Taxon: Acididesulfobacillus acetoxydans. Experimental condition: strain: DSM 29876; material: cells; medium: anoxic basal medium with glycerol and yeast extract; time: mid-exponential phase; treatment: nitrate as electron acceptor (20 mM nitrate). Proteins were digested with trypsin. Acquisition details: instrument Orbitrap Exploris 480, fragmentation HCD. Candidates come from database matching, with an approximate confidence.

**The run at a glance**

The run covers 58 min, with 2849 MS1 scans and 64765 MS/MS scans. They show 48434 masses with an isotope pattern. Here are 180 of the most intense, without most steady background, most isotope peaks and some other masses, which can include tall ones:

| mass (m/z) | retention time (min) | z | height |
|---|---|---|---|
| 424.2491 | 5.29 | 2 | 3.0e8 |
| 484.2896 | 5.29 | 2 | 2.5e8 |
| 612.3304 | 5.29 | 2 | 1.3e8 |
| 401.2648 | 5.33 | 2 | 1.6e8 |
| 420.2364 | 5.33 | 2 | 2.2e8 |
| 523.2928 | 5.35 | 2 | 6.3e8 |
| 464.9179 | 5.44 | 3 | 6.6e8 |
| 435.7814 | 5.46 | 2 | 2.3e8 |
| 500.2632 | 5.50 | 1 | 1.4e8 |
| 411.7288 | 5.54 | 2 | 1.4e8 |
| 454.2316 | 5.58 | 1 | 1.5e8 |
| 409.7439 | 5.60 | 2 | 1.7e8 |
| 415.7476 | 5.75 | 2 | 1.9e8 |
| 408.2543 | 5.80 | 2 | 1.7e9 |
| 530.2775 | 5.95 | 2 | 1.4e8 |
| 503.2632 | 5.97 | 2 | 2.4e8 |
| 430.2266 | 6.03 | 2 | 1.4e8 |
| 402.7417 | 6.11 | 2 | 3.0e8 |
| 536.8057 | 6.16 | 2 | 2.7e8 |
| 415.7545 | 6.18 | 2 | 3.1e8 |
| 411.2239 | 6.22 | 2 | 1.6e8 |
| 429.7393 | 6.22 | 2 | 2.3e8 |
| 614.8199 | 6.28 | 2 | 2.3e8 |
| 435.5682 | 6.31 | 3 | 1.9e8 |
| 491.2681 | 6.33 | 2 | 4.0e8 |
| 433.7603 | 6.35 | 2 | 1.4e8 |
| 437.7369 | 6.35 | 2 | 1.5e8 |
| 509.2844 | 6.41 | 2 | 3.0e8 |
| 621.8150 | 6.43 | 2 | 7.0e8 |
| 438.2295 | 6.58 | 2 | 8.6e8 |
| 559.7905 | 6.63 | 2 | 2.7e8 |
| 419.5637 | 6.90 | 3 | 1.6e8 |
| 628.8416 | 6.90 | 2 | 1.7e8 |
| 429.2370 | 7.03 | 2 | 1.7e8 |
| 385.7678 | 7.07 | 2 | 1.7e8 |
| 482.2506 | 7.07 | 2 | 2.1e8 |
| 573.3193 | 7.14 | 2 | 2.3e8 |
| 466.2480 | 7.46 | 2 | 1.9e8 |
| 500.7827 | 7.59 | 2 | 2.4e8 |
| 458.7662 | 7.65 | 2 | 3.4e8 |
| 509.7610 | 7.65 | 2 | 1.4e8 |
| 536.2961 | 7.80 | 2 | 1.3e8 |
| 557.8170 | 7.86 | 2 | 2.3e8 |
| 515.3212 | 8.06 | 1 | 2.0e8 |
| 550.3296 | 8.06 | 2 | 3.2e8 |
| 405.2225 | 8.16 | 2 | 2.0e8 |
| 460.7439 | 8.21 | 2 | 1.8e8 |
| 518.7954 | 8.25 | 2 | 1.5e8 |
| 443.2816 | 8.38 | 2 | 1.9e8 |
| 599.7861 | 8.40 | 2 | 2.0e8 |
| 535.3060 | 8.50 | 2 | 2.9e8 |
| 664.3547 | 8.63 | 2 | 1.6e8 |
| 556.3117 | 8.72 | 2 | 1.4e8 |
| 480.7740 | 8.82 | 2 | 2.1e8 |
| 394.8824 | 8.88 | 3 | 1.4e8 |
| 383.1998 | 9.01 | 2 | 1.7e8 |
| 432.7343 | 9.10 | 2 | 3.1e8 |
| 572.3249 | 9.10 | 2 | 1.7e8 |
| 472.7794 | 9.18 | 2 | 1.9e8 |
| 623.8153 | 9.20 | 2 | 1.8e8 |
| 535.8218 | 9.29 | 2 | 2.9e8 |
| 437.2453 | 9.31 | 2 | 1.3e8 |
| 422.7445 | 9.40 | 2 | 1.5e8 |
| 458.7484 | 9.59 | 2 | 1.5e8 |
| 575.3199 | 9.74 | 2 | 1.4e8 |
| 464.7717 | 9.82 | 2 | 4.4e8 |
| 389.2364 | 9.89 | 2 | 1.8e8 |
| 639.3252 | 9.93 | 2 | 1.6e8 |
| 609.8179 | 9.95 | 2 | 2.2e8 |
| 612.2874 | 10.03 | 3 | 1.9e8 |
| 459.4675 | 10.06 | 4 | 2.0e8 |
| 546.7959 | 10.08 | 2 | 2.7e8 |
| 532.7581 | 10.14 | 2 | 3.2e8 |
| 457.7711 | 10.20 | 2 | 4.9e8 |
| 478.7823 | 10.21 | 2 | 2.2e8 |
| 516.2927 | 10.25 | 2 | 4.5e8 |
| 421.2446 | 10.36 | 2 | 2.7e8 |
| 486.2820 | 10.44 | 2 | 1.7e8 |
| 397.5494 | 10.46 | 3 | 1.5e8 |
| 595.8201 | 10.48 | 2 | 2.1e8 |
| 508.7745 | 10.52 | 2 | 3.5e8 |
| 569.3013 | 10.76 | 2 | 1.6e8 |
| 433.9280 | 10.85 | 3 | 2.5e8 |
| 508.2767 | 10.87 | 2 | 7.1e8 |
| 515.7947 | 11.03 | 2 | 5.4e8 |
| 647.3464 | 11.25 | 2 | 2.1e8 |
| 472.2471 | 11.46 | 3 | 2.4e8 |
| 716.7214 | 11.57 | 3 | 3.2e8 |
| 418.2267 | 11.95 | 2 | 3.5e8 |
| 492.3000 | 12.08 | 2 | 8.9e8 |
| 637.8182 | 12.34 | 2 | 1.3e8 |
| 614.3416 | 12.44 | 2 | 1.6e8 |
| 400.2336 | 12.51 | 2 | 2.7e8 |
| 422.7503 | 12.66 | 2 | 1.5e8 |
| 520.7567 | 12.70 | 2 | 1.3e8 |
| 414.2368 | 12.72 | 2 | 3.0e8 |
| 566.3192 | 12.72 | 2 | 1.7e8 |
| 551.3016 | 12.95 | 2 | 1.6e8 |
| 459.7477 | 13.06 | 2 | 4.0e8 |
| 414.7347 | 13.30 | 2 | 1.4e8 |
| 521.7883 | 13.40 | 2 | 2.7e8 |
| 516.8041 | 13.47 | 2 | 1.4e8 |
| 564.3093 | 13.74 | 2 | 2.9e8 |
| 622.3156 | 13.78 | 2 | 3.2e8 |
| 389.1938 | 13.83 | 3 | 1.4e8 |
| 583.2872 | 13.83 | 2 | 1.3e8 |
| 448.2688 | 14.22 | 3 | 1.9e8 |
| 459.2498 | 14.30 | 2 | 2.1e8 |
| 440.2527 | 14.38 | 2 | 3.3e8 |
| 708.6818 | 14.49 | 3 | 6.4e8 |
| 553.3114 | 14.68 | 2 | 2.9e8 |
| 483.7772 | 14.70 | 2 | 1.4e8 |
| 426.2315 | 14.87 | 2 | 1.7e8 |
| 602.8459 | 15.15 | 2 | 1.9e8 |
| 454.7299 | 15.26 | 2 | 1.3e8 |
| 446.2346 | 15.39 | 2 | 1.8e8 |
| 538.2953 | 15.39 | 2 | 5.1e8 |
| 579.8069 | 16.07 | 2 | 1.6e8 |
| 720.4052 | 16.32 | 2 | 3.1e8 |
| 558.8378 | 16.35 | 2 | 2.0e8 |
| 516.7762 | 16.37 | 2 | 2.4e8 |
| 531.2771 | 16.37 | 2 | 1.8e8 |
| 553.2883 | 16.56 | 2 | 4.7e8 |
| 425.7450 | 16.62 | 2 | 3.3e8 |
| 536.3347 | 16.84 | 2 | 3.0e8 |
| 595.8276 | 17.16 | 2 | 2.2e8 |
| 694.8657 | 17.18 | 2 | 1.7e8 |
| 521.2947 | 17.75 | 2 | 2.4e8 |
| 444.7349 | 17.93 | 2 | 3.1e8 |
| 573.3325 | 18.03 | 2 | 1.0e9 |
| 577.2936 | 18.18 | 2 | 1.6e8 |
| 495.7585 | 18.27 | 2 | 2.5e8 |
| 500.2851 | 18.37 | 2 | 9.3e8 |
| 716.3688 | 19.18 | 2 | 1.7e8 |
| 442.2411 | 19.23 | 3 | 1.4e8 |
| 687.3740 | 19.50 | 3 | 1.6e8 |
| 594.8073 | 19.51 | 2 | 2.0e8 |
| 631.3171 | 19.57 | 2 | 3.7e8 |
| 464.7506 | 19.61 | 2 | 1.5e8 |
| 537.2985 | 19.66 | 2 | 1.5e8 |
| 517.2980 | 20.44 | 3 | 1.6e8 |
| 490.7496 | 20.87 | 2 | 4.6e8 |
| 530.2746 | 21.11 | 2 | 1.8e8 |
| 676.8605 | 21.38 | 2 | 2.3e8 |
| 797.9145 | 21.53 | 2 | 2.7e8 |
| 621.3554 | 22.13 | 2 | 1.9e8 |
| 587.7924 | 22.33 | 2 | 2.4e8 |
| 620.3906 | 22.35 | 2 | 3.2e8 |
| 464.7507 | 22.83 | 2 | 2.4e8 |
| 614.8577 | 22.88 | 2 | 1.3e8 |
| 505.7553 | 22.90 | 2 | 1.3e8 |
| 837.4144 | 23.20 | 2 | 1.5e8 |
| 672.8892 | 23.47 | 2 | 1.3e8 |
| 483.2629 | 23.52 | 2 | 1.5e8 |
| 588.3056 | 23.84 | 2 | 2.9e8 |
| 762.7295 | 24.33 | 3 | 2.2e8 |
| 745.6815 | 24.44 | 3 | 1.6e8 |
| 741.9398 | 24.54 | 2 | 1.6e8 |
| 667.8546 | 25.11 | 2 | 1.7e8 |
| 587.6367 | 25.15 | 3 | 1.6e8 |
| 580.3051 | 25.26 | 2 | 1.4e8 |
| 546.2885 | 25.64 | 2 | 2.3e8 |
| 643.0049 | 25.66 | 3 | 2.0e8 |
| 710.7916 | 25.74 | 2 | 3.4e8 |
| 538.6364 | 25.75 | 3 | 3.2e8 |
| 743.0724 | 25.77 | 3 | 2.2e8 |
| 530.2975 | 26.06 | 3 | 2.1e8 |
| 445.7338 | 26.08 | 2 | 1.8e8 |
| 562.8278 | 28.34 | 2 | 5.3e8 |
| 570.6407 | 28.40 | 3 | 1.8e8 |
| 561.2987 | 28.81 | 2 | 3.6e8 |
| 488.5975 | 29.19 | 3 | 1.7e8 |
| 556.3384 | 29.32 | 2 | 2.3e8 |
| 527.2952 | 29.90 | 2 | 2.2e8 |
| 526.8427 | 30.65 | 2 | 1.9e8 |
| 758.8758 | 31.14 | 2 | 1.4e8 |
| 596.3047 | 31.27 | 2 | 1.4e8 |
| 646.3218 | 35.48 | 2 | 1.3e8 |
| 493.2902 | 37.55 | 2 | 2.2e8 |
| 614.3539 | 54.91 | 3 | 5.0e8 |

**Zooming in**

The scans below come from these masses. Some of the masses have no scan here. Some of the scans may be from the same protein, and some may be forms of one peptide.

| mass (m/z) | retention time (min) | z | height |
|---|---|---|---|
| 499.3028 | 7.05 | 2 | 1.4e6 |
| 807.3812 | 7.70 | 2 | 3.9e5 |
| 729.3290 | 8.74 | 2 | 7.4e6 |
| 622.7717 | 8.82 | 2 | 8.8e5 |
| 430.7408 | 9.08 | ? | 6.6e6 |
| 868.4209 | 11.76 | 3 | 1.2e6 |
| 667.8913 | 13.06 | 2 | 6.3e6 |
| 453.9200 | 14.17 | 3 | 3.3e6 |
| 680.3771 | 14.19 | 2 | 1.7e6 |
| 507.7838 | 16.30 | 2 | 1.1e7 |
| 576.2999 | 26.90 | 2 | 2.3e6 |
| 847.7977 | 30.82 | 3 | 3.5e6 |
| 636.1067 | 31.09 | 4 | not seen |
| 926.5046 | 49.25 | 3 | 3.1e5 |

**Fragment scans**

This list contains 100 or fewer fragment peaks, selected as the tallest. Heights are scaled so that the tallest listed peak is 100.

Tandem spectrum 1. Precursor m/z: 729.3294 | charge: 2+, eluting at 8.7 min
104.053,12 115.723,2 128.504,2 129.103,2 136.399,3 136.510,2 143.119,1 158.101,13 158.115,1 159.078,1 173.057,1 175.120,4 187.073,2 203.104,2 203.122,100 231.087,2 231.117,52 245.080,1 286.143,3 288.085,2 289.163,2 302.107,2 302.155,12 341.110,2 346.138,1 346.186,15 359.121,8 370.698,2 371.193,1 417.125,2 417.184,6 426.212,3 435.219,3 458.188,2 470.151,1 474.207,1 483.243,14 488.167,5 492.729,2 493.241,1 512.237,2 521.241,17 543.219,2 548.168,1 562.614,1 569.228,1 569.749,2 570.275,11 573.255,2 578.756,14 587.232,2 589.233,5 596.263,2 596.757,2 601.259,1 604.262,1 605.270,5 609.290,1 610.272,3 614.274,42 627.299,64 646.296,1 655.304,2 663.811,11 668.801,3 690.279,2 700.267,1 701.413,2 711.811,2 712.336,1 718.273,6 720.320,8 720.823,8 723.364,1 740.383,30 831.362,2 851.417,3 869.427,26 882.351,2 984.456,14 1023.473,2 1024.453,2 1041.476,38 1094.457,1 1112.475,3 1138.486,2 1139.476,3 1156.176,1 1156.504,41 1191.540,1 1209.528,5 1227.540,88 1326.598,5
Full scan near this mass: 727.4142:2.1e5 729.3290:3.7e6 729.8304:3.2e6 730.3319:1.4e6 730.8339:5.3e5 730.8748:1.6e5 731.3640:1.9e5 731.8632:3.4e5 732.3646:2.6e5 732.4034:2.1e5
First choice: MVADGDEIGSHGNR (very strong)
Assigned peaks: 104.05 immonium M, 159.08 int(AD-CO), 173.06 int(DG), 175.12 y_1, 187.07 int(AD), 203.12 a_2, 231.12 b_2, 245.08 int(DE), 286.14 int(VAD), 288.09 int(DGD), 289.16 y_2, 302.16 b_3, 346.19 y_3, 359.12 int(ADGD), 370.70 y_7 2+, 417.13 int(DGDE), 417.18 b_4, 426.21 y_8-H2O 2+, 435.22 y_8 2+, 474.21 b_5, 483.24 y_4, 492.73 y_9 2+, 512.24 y_10-H2O 2+, 521.24 y_10 2+, 569.75 y_11-H2O 2+, 570.28 y_5, 578.76 y_11 2+, 589.23 b_6, 605.27 y_12-H2O 2+, 609.29 y_6-H2O, 610.27 y_6-NH3, 614.27 y_12 2+, 627.30 y_6, 663.81 y_13 2+, 690.28 a_7, 700.27 b_7-H2O, 718.27 b_7, 720.32 p-H2O 2+, 720.82 p-NH3 2+, 723.36 y_7-NH3, 740.38 y_7, 831.36 b_8, 851.42 y_8-H2O, 869.43 y_8, 984.46 y_9, 1023.47 y_10-H2O, 1024.45 y_10-NH3, 1041.48 y_10, 1094.46 b_11-H2O, 1112.48 b_11, 1138.49 y_11-H2O, 1139.48 y_11-NH3, 1156.50 y_11, 1209.53 y_12-H2O, 1227.54 y_12, 1326.60 y_13

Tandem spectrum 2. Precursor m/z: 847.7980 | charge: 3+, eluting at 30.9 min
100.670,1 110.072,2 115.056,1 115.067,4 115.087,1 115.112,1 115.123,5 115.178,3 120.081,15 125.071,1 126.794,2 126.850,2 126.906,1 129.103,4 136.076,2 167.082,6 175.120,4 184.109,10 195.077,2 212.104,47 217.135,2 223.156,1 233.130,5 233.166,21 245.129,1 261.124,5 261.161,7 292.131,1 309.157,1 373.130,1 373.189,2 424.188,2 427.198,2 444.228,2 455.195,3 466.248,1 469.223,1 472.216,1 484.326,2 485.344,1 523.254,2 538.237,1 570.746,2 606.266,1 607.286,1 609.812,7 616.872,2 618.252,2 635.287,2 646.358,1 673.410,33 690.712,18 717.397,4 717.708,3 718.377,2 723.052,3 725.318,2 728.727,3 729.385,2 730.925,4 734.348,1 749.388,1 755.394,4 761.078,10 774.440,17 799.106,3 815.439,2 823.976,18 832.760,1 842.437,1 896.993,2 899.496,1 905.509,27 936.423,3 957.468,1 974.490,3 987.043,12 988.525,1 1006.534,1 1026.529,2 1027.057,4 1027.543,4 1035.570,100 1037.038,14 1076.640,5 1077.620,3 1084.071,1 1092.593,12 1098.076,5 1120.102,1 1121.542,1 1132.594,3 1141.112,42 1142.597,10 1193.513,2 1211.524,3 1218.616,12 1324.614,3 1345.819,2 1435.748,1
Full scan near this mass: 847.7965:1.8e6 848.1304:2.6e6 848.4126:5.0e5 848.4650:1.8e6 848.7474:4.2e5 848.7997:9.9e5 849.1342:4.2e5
First choice: FLPNPYYVSDLRPLTGSHPLVR (very strong)
Assigned peaks: 110.07 immonium H, 120.08 immonium F, 136.08 immonium Y, 175.12 y_1, 184.11 int(PN-CO), 212.10 int(PN), 233.13 int(PY-CO), 233.17 a_2, 261.12 int(PY), 261.16 b_2, 309.16 int(PNP), 424.19 int(PYY), 484.33 y_4, 538.24 int(NPYY), 616.87 y_11 2+, 635.29 int(PNPYY), 673.41 y_12 2+, 725.32 int(PYYVSD), 728.73 y_19 3+, 730.93 y_13 2+, 761.08 y_20 3+, 774.44 y_14 2+, 823.98 y_15 2+, 896.99 y_16-NH3 2+, 905.51 y_16 2+, 987.04 y_17 2+, 1027.06 y_18-NH3 2+, 1035.57 y_18 2+, 1076.64 y_10, 1084.07 y_19-NH3 2+, 1092.59 y_19 2+, 1132.59 y_20-NH3 2+, 1141.11 y_20 2+, 1345.82 y_12
Probable co-eluting peptide: M[Oxidation]VHTPWNEEAIPFQEAAEIGTR, 3+, precursor 848.08. Ions: 646.36 y_6, 717.40 y_7, 1211.52 b_10, 1218.62 y_11, 1324.61 b_11

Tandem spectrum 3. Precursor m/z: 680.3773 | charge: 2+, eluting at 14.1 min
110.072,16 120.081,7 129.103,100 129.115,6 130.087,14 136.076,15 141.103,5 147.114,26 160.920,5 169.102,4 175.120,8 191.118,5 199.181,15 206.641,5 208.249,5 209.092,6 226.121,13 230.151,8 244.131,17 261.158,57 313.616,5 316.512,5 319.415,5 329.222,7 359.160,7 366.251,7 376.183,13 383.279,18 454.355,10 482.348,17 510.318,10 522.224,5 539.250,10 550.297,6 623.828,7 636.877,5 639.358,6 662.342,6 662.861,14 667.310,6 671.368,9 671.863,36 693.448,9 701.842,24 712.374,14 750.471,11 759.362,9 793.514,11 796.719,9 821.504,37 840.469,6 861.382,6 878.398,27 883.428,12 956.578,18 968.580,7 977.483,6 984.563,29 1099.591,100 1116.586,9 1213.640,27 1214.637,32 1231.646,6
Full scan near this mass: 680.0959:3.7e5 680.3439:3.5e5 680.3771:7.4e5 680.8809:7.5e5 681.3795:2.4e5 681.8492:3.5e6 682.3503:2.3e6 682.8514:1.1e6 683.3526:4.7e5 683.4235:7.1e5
First choice: LIRVPNGAYDNK (very strong)
Assigned peaks: 129.10 y_1-H2O, 129.12 immonium R, 130.09 y_1-NH3, 136.08 immonium Y, 147.11 y_1, 199.18 a_2, 244.13 y_2-NH3, 261.16 y_2, 359.16 y_3-NH3, 366.25 b_3-NH3, 376.18 y_3, 383.28 b_3, 454.36 a_4, 482.35 b_4, 522.22 y_4-NH3, 539.25 y_4, 550.30 b_10 2+, 623.83 y_11 2+, 667.31 y_6, 671.37 p-H2O 2+, 671.86 p-NH3 2+, 693.45 b_6, 750.47 b_7, 793.51 a_8, 821.50 b_8, 861.38 y_8-NH3, 878.40 y_8, 956.58 a_9, 977.48 y_9, 984.56 b_9, 1099.59 b_10, 1213.64 b_11, 1214.64 b_11 iso1

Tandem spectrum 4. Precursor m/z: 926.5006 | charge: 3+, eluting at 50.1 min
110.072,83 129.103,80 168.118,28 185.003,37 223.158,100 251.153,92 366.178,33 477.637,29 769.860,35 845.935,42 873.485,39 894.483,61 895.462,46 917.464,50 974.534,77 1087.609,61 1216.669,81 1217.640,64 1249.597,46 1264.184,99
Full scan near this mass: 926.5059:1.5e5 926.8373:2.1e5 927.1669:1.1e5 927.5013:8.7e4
First choice: HIDLNTLSPEEIAKEITSAQAVLER (strong)
Assigned peaks: 110.07 immonium H, 223.16 a_2, 251.15 b_2, 366.18 b_3, 845.94 b_15 2+, 873.49 y_8, 894.48 b_8, 974.53 y_9, 1087.61 y_10, 1216.67 y_11, 1249.60 b_11, 1264.18 y_23 2+

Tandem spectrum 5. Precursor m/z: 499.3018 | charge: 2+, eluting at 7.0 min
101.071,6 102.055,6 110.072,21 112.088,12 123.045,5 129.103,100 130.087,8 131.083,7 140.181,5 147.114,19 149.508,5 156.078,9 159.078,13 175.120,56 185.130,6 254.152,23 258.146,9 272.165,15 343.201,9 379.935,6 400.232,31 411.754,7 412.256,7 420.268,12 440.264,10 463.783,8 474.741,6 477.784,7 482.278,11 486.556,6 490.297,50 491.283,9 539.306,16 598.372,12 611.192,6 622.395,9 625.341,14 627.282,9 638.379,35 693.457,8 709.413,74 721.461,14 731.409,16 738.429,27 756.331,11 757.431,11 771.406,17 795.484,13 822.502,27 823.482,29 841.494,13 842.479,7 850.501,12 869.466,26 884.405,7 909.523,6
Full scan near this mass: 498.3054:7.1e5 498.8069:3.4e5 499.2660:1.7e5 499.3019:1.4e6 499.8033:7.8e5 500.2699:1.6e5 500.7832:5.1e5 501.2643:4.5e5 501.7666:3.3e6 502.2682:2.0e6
First choice: ASLAVRPQR (very strong)
Assigned peaks: 101.07 immonium Q, 112.09 immonium R-NH3, 131.08 a_2, 159.08 b_2, 175.12 y_1, 185.13 int(LA), 254.15 b_3-H2O, 272.17 b_3, 343.20 b_4, 400.23 y_3, 411.75 y_7-NH3 2+, 420.27 y_7 2+, 463.78 y_8 2+, 490.30 p-H2O 2+, 539.31 y_4-NH3, 598.37 b_6, 638.38 y_5-NH3, 709.41 y_6-NH3, 822.50 y_7-NH3, 823.48 b_8, 909.52 y_8-NH3

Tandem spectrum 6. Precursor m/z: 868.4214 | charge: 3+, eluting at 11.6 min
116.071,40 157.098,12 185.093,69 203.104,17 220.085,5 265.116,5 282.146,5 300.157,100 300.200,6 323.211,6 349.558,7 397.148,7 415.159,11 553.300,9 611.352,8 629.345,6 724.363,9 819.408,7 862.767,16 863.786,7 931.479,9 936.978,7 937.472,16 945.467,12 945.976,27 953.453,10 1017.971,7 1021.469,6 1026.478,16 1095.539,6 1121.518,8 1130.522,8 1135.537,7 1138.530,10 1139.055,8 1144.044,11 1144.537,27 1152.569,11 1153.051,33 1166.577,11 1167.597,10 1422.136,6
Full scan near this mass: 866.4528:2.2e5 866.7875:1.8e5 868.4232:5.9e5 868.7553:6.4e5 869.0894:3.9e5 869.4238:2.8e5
First choice: ENGNPPKADNTPAGNTDKTQPGVPSP (weak)
Assigned peaks: 116.07 y_1, 157.10 int(GV), 185.09 y_2-H2O, 203.10 y_2, 282.15 y_3-H2O, 300.16 y_3, 323.21 int(PPK), 397.15 b_4-H2O, 415.16 b_4, 553.30 y_6, 724.36 y_15-H2O 2+, 953.45 b_19-NH3 2+, 1138.53 b_11, 1144.04 b_23-NH3 2+, 1144.54 b_23-NH3 2+ iso1, 1152.57 b_23 2+

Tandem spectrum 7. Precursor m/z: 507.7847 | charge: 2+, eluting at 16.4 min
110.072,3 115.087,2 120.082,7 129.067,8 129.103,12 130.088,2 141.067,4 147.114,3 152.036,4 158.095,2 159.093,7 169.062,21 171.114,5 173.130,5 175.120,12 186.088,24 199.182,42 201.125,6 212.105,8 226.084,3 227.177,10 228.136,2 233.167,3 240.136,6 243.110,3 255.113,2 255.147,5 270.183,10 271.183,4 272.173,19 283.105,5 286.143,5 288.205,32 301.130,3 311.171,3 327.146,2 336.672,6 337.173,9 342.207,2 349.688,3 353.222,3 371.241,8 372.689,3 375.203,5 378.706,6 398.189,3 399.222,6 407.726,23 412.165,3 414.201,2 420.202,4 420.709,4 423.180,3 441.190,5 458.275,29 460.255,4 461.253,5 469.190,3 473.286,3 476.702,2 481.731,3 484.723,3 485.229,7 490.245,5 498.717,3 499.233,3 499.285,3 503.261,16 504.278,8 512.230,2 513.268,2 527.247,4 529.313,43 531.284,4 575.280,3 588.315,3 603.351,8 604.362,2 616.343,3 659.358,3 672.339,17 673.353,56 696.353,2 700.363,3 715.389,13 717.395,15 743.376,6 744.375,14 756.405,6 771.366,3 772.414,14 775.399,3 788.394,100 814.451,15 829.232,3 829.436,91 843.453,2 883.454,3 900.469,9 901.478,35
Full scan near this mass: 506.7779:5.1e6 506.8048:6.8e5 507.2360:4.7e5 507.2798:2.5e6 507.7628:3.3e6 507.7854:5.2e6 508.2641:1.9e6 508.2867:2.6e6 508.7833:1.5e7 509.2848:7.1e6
First choice: ILDGIQAER (strong)
Assigned peaks: 158.10 y_1-NH3, 175.12 y_1, 199.18 a_2, 227.18 b_2, 286.14 int(LDG), 342.21 b_3, 375.20 y_3, 399.22 b_4, 414.20 int(DGIQ), 503.26 y_4, 616.34 y_5, 771.37 y_7-NH3, 788.39 y_7, 883.45 y_8-H2O, 901.48 y_8
Probable co-eluting peptide: GQGGWASVPR, 2+, precursor 507.76. Ions: 186.09 b_2, 243.11 b_3, 272.17 y_2, 371.24 y_3, 458.28 y_4, 529.31 y_5, 715.39 y_6, 772.41 y_7, 829.44 y_8

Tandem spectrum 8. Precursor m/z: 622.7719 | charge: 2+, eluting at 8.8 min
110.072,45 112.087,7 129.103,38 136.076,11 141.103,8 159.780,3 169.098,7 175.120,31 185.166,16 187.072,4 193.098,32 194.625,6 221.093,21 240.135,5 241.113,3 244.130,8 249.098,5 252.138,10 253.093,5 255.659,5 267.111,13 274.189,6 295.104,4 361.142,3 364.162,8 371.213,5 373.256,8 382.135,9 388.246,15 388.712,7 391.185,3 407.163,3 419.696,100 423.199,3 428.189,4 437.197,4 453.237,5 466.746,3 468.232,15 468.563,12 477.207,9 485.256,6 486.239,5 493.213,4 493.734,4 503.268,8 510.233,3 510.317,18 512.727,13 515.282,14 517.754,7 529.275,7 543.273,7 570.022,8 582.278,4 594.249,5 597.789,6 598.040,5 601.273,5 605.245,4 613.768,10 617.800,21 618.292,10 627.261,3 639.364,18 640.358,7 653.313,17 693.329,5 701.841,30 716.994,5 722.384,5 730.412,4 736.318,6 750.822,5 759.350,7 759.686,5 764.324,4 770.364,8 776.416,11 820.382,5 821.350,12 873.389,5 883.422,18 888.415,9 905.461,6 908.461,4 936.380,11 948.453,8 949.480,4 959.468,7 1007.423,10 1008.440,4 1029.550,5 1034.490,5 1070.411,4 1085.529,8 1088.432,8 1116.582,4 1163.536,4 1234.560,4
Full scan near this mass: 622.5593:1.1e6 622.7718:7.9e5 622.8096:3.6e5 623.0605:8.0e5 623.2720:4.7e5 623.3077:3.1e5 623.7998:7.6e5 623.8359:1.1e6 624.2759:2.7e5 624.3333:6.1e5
First choice: GYADGYDDGRR (very strong)
Assigned peaks: 112.09 immonium R-NH3, 136.08 immonium Y, 175.12 y_1, 193.10 a_2, 221.09 b_2, 371.21 y_3-NH3, 388.25 y_3, 391.19 y_6 2+, 407.16 b_4, 419.70 y_7 2+, 477.21 y_8 2+, 485.26 y_4-H2O, 486.24 y_4-NH3, 503.27 y_4, 512.73 y_9 2+, 594.25 y_10 2+, 601.27 y_5-NH3, 613.77 p-H2O 2+, 618.29 y_5, 764.32 y_6-NH3, 820.38 y_7-H2O, 821.35 y_7-NH3, 936.38 y_8-NH3, 1007.42 y_9-NH3, 1070.41 b_10
Probable co-eluting peptide: VLKDHEPEHPAAEEEHEHVVR, 4+, precursor 622.56. Ions: 274.19 y_2, 373.26 y_3, 510.32 y_4, 639.36 y_5, 722.38 b_6, 776.42 y_6, 905.46 y_7

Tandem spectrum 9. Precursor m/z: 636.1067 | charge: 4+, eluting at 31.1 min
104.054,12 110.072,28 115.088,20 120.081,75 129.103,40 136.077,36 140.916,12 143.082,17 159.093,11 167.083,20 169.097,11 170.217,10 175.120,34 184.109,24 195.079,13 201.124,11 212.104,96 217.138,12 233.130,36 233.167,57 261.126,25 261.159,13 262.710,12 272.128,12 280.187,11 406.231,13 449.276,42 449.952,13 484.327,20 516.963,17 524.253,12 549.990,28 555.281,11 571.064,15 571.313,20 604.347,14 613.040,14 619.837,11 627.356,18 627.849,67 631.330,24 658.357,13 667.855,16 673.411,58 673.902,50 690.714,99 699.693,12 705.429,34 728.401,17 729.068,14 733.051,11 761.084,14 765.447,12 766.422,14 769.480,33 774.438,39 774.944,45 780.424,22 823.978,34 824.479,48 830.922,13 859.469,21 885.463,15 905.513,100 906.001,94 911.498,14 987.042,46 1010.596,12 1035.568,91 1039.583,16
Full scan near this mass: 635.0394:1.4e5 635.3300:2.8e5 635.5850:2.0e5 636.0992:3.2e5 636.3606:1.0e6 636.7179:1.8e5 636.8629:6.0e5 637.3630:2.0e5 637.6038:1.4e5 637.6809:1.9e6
Same neutral mass as scan 2, in a different charge state and at about the same time. The peaks in common include that scan's y_4, y_12 2+, y_14 2+, y_15 2+, y_16 2+, y_17 2+, y_18 2+ and y_20 3+.
First choice: FLPNPYYVSDLRPLTGSHPLVR (strong)
Assigned peaks: 110.07 immonium H, 120.08 immonium F, 136.08 immonium Y, 175.12 y_1, 184.11 int(PN-CO), 212.10 int(PN), 233.13 int(PY-CO), 233.17 a_2, 261.13 int(PY), 261.16 b_2, 449.28 y_12 3+, 484.33 y_4, 571.06 y_20 4+, 571.31 y_20 4+ iso1, 658.36 y_17 3+, 673.41 y_12 2+, 690.71 y_18 3+, 761.08 y_20 3+, 765.45 y_7, 774.44 y_14 2+, 774.94 y_14 2+ iso1, 823.98 y_15 2+, 824.48 y_15 2+ iso1, 905.51 y_16 2+, 987.04 y_17 2+, 1035.57 y_18 2+

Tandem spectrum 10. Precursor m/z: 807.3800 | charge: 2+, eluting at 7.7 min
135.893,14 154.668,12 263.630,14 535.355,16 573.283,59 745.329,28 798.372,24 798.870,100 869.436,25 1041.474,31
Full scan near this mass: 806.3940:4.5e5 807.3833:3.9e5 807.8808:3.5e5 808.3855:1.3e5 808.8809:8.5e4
Relative to scan 1, this peptide measures about 156.10 Da heavier. Recurring here: that scan's y_8 and y_10. Shifted by that mass: that scan's b_4 to 573.28 (b_5 here), b_6 to 745.33 (b_7 here).
First choice: RMVADGDEIGSHGNR (weak)
Assigned peaks: 573.28 b_5, 745.33 b_7, 798.37 p-H2O 2+, 798.87 p-NH3 2+, 869.44 y_8, 1041.47 y_10

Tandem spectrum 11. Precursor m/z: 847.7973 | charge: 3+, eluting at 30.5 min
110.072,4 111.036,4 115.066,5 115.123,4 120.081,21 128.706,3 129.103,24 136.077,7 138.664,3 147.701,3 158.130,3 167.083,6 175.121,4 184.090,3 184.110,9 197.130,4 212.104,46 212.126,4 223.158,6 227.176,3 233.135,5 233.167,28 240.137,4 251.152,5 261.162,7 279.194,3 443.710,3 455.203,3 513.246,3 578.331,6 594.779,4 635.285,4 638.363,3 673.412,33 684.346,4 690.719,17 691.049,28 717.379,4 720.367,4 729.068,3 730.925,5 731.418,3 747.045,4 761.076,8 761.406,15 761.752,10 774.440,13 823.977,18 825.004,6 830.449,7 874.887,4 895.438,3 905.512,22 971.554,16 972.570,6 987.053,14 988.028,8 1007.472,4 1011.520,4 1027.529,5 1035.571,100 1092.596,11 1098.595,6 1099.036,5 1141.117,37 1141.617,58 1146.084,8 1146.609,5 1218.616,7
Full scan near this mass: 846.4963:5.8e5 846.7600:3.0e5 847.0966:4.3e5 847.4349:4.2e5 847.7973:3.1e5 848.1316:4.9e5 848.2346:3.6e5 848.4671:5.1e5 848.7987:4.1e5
The same precursor as scan 2 and at about the same time. The peaks in common include that scan's y_14 2+, y_15 2+, y_16 2+, y_17 2+, y_18 2+, y_19 2+, y_20 2+ and y_20 3+.
First choice: FLPNPYYVSDLRPLTGSHPLVR (strong)
Assigned peaks: 110.07 immonium H, 120.08 immonium F, 136.08 immonium Y, 175.12 y_1, 184.11 int(PN-CO), 212.10 int(PN), 233.17 a_2, 261.16 b_2, 635.29 int(PNPYY), 673.41 y_12 2+, 730.93 y_13 2+, 761.08 y_20 3+, 761.41 y_20 3+ iso1, 774.44 y_14 2+, 823.98 y_15 2+, 895.44 b_7, 905.51 y_16 2+, 987.05 y_17 2+, 1035.57 y_18 2+, 1092.60 y_19 2+, 1141.12 y_20 2+, 1141.62 y_20 2+ iso1

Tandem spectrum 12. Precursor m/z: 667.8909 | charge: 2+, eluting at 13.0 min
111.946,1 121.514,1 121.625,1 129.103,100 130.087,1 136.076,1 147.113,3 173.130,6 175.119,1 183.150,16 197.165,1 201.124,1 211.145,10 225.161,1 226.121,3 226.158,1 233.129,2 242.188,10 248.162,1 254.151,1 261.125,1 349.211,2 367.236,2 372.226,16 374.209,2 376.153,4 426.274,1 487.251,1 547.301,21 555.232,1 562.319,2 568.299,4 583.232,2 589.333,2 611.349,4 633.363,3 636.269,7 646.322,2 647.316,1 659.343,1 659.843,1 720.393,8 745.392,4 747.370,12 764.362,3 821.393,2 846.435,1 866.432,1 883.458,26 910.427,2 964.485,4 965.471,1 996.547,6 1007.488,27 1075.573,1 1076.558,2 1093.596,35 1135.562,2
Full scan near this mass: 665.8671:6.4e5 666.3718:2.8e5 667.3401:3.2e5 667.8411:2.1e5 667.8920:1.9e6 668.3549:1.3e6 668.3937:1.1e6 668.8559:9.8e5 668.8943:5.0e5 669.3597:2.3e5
First choice: LKPIYSANVTTK (very strong)
Assigned peaks: 129.10 y_1-H2O, 130.09 y_1-NH3, 136.08 immonium Y, 147.11 y_1, 225.16 b_2-NH3, 242.19 b_2, 248.16 y_2, 349.21 y_3, 374.21 int(PIY), 547.30 y_10 2+, 562.32 y_5, 611.35 y_11 2+, 633.36 y_6, 646.32 int(PIYSAN), 720.39 y_7, 866.43 y_8-NH3, 883.46 y_8, 996.55 y_9, 1076.56 y_10-NH3, 1093.60 y_10
Probable co-eluting peptide: SLKPYPYDPQK, 2+, precursor 668.35. Ions: 201.12 b_2, 372.23 y_3, 426.27 b_4, 487.25 y_4, 747.37 y_6, 964.49 b_8, 1007.49 y_8

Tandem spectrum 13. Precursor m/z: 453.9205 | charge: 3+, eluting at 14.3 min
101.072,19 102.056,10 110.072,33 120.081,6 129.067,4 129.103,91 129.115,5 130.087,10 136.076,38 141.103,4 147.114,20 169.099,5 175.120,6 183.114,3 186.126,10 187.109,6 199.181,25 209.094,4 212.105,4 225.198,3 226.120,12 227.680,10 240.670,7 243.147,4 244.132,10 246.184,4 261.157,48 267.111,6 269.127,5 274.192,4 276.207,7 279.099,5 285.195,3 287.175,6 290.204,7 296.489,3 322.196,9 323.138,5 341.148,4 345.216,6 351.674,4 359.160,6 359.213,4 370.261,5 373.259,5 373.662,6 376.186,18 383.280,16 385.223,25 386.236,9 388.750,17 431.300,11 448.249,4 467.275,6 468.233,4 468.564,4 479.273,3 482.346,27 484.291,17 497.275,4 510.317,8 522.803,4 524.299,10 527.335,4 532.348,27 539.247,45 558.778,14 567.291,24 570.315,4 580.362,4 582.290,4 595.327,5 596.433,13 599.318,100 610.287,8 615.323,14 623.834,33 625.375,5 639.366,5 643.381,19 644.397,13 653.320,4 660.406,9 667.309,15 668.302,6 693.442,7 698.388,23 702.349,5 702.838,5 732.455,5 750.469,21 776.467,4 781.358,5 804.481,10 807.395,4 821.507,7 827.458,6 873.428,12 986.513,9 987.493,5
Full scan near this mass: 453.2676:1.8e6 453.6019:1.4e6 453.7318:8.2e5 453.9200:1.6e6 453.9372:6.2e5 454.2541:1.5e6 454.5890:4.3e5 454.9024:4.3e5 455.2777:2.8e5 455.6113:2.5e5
Same neutral mass as scan 3, at another charge and at about the same time. The peaks in common include scan 3's b_7, b_8, y_1, y_2, y_3, y_4, y_6 and y_11 2+.
First choice: LIRVPNGAYDNK (very strong)
Assigned peaks: 129.10 y_1-H2O, 129.12 immonium R, 130.09 y_1-NH3, 136.08 immonium Y, 147.11 y_1, 199.18 a_2, 243.15 y_2-H2O, 244.13 y_2-NH3, 261.16 y_2, 269.13 int(PNG), 290.20 b_5 2+, 359.16 y_3-NH3, 376.19 y_3, 383.28 b_3, 448.25 p-NH3 3+, 467.28 int(RVPN), 482.35 b_4, 539.25 y_4, 558.78 y_10-NH3 2+, 567.29 y_10 2+, 610.29 y_5, 615.32 y_11-NH3 2+, 623.83 y_11 2+, 667.31 y_6, 693.44 b_6, 732.46 b_7-H2O, 750.47 b_7, 781.36 y_7, 804.48 b_8-NH3, 821.51 b_8
Probable co-eluting peptide: RIDVDVQTGKVK, 3+, precursor 453.27. Ions: 246.18 y_2, 385.22 b_3, 431.30 y_4, 484.29 b_4, 532.35 y_5, 599.32 b_5, 660.41 y_6, 698.39 b_6

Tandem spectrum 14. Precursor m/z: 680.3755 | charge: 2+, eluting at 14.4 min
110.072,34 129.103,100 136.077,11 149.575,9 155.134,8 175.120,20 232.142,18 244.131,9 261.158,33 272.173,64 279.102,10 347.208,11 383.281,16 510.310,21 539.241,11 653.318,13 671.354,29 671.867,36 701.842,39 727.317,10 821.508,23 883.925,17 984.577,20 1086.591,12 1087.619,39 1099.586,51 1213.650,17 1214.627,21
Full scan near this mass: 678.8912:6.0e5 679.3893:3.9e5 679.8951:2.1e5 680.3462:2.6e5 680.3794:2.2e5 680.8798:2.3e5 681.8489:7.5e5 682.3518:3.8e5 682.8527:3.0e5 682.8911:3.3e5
The same neutral mass as scan 13, at another charge and at about the same time. Shared peaks include that scan's b_3, b_8, y_2 and y_4.
First choice: LIRVPNGAYDNK (strong)
Assigned peaks: 129.10 y_1-H2O, 136.08 immonium Y, 244.13 y_2-NH3, 261.16 y_2, 383.28 b_3, 539.24 y_4, 671.87 p-NH3 2+, 821.51 b_8, 984.58 b_9, 1099.59 b_10, 1213.65 b_11

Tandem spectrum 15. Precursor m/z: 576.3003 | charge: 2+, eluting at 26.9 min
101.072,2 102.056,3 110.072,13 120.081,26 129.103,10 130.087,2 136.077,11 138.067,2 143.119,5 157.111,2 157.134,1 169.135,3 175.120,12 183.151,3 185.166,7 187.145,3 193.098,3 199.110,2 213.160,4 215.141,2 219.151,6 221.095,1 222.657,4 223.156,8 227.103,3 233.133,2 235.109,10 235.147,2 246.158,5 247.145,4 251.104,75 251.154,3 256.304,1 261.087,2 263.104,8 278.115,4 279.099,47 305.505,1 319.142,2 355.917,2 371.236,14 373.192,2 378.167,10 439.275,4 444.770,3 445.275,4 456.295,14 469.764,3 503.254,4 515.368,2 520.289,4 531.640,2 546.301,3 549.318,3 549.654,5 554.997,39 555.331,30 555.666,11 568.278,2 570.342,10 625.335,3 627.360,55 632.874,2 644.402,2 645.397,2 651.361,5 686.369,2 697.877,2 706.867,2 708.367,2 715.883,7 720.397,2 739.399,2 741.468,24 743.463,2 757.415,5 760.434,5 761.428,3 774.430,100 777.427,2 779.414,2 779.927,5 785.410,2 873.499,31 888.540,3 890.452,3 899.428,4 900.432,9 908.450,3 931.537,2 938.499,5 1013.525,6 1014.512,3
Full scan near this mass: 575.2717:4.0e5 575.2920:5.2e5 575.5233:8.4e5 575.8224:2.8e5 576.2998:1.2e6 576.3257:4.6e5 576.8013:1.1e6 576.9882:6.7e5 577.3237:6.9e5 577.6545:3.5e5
First choice: DYVFGNPIAR (very strong)
Assigned peaks: 120.08 immonium F, 136.08 immonium Y, 157.11 y_1-H2O, 175.12 y_1, 219.15 int(VF-CO), 246.16 y_2, 247.15 int(VF), 251.10 a_2, 261.09 b_2-H2O, 279.10 b_2, 319.14 int(FGN), 378.17 b_3, 456.30 y_4, 570.34 y_5, 627.36 y_6, 774.43 y_7, 873.50 y_8

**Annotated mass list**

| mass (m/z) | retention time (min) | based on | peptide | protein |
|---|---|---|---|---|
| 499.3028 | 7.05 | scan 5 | ASLAVRPQR | Flagellar assembly protein FliH/Type III secretion system HrpE (A0A8S0XCZ6) |
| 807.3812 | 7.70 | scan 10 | RMVADGDEIGSHGNR (uncertain) | Glycoside hydrolase/deacetylase, beta/alpha-barrel (A0A8S0XWS8), if the peptide is right |
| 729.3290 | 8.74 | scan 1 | MVADGDEIGSHGNR | Glycoside hydrolase/deacetylase, beta/alpha-barrel (A0A8S0XWS8) |
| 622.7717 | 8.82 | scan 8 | GYADGYDDGRR | Flagellar assembly protein FliH/Type III secretion system HrpE (A0A8S0XCZ6) |
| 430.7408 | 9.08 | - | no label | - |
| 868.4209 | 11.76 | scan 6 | ENGNPPKADNTPAGNTDKTQPGVPSP (uncertain) | Glycoside hydrolase/deacetylase, beta/alpha-barrel (A0A8S0XWS8), if the peptide is right |
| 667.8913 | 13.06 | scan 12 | LKPIYSANVTTK | Glycoside hydrolase/deacetylase, beta/alpha-barrel (A0A8S0XWS8) |
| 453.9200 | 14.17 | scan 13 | LIRVPNGAYDNK | Glycoside hydrolase/deacetylase, beta/alpha-barrel (A0A8S0XWS8) |
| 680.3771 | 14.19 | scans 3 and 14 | LIRVPNGAYDNK | Glycoside hydrolase/deacetylase, beta/alpha-barrel (A0A8S0XWS8) |
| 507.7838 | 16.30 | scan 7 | ILDGIQAER | RNase adapter protein RapZ [rapZ] (A0A8S0X315) |
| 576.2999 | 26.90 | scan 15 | DYVFGNPIAR | RNase adapter protein RapZ [rapZ] (A0A8S0X315) |
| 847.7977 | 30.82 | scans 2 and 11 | FLPNPYYVSDLRPLTGSHPLVR | RNase adapter protein RapZ [rapZ] (A0A8S0X315) |
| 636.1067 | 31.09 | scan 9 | FLPNPYYVSDLRPLTGSHPLVR | RNase adapter protein RapZ [rapZ] (A0A8S0X315) |
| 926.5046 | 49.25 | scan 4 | HIDLNTLSPEEIAKEITSAQAVLER | Glycoside hydrolase/deacetylase, beta/alpha-barrel (A0A8S0XWS8) |

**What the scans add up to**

- Scans 1, 3, 4, 12, 13 and 14: 4 peptides of Glycoside hydrolase/deacetylase, beta/alpha-barrel (DEACI_1891, A0A8S0XWS8). These scans cover residues 39-50, 98-136 and 144-155 of its 281 residues. Scans 6 and 10 may belong here too.
- Scans 2, 7, 9, 11 and 15: 3 peptides of RNase adapter protein RapZ [rapZ] (DEACI_0317, A0A8S0X315). These scans cover residues 122-130 and 196-227 of its 296 residues.
- Scans 5 and 8: 2 peptides of Flagellar assembly protein FliH/Type III secretion system HrpE (DEACI_0268, A0A8S0XCZ6). These scans cover residues 114-124 and 177-185 of its 290 residues.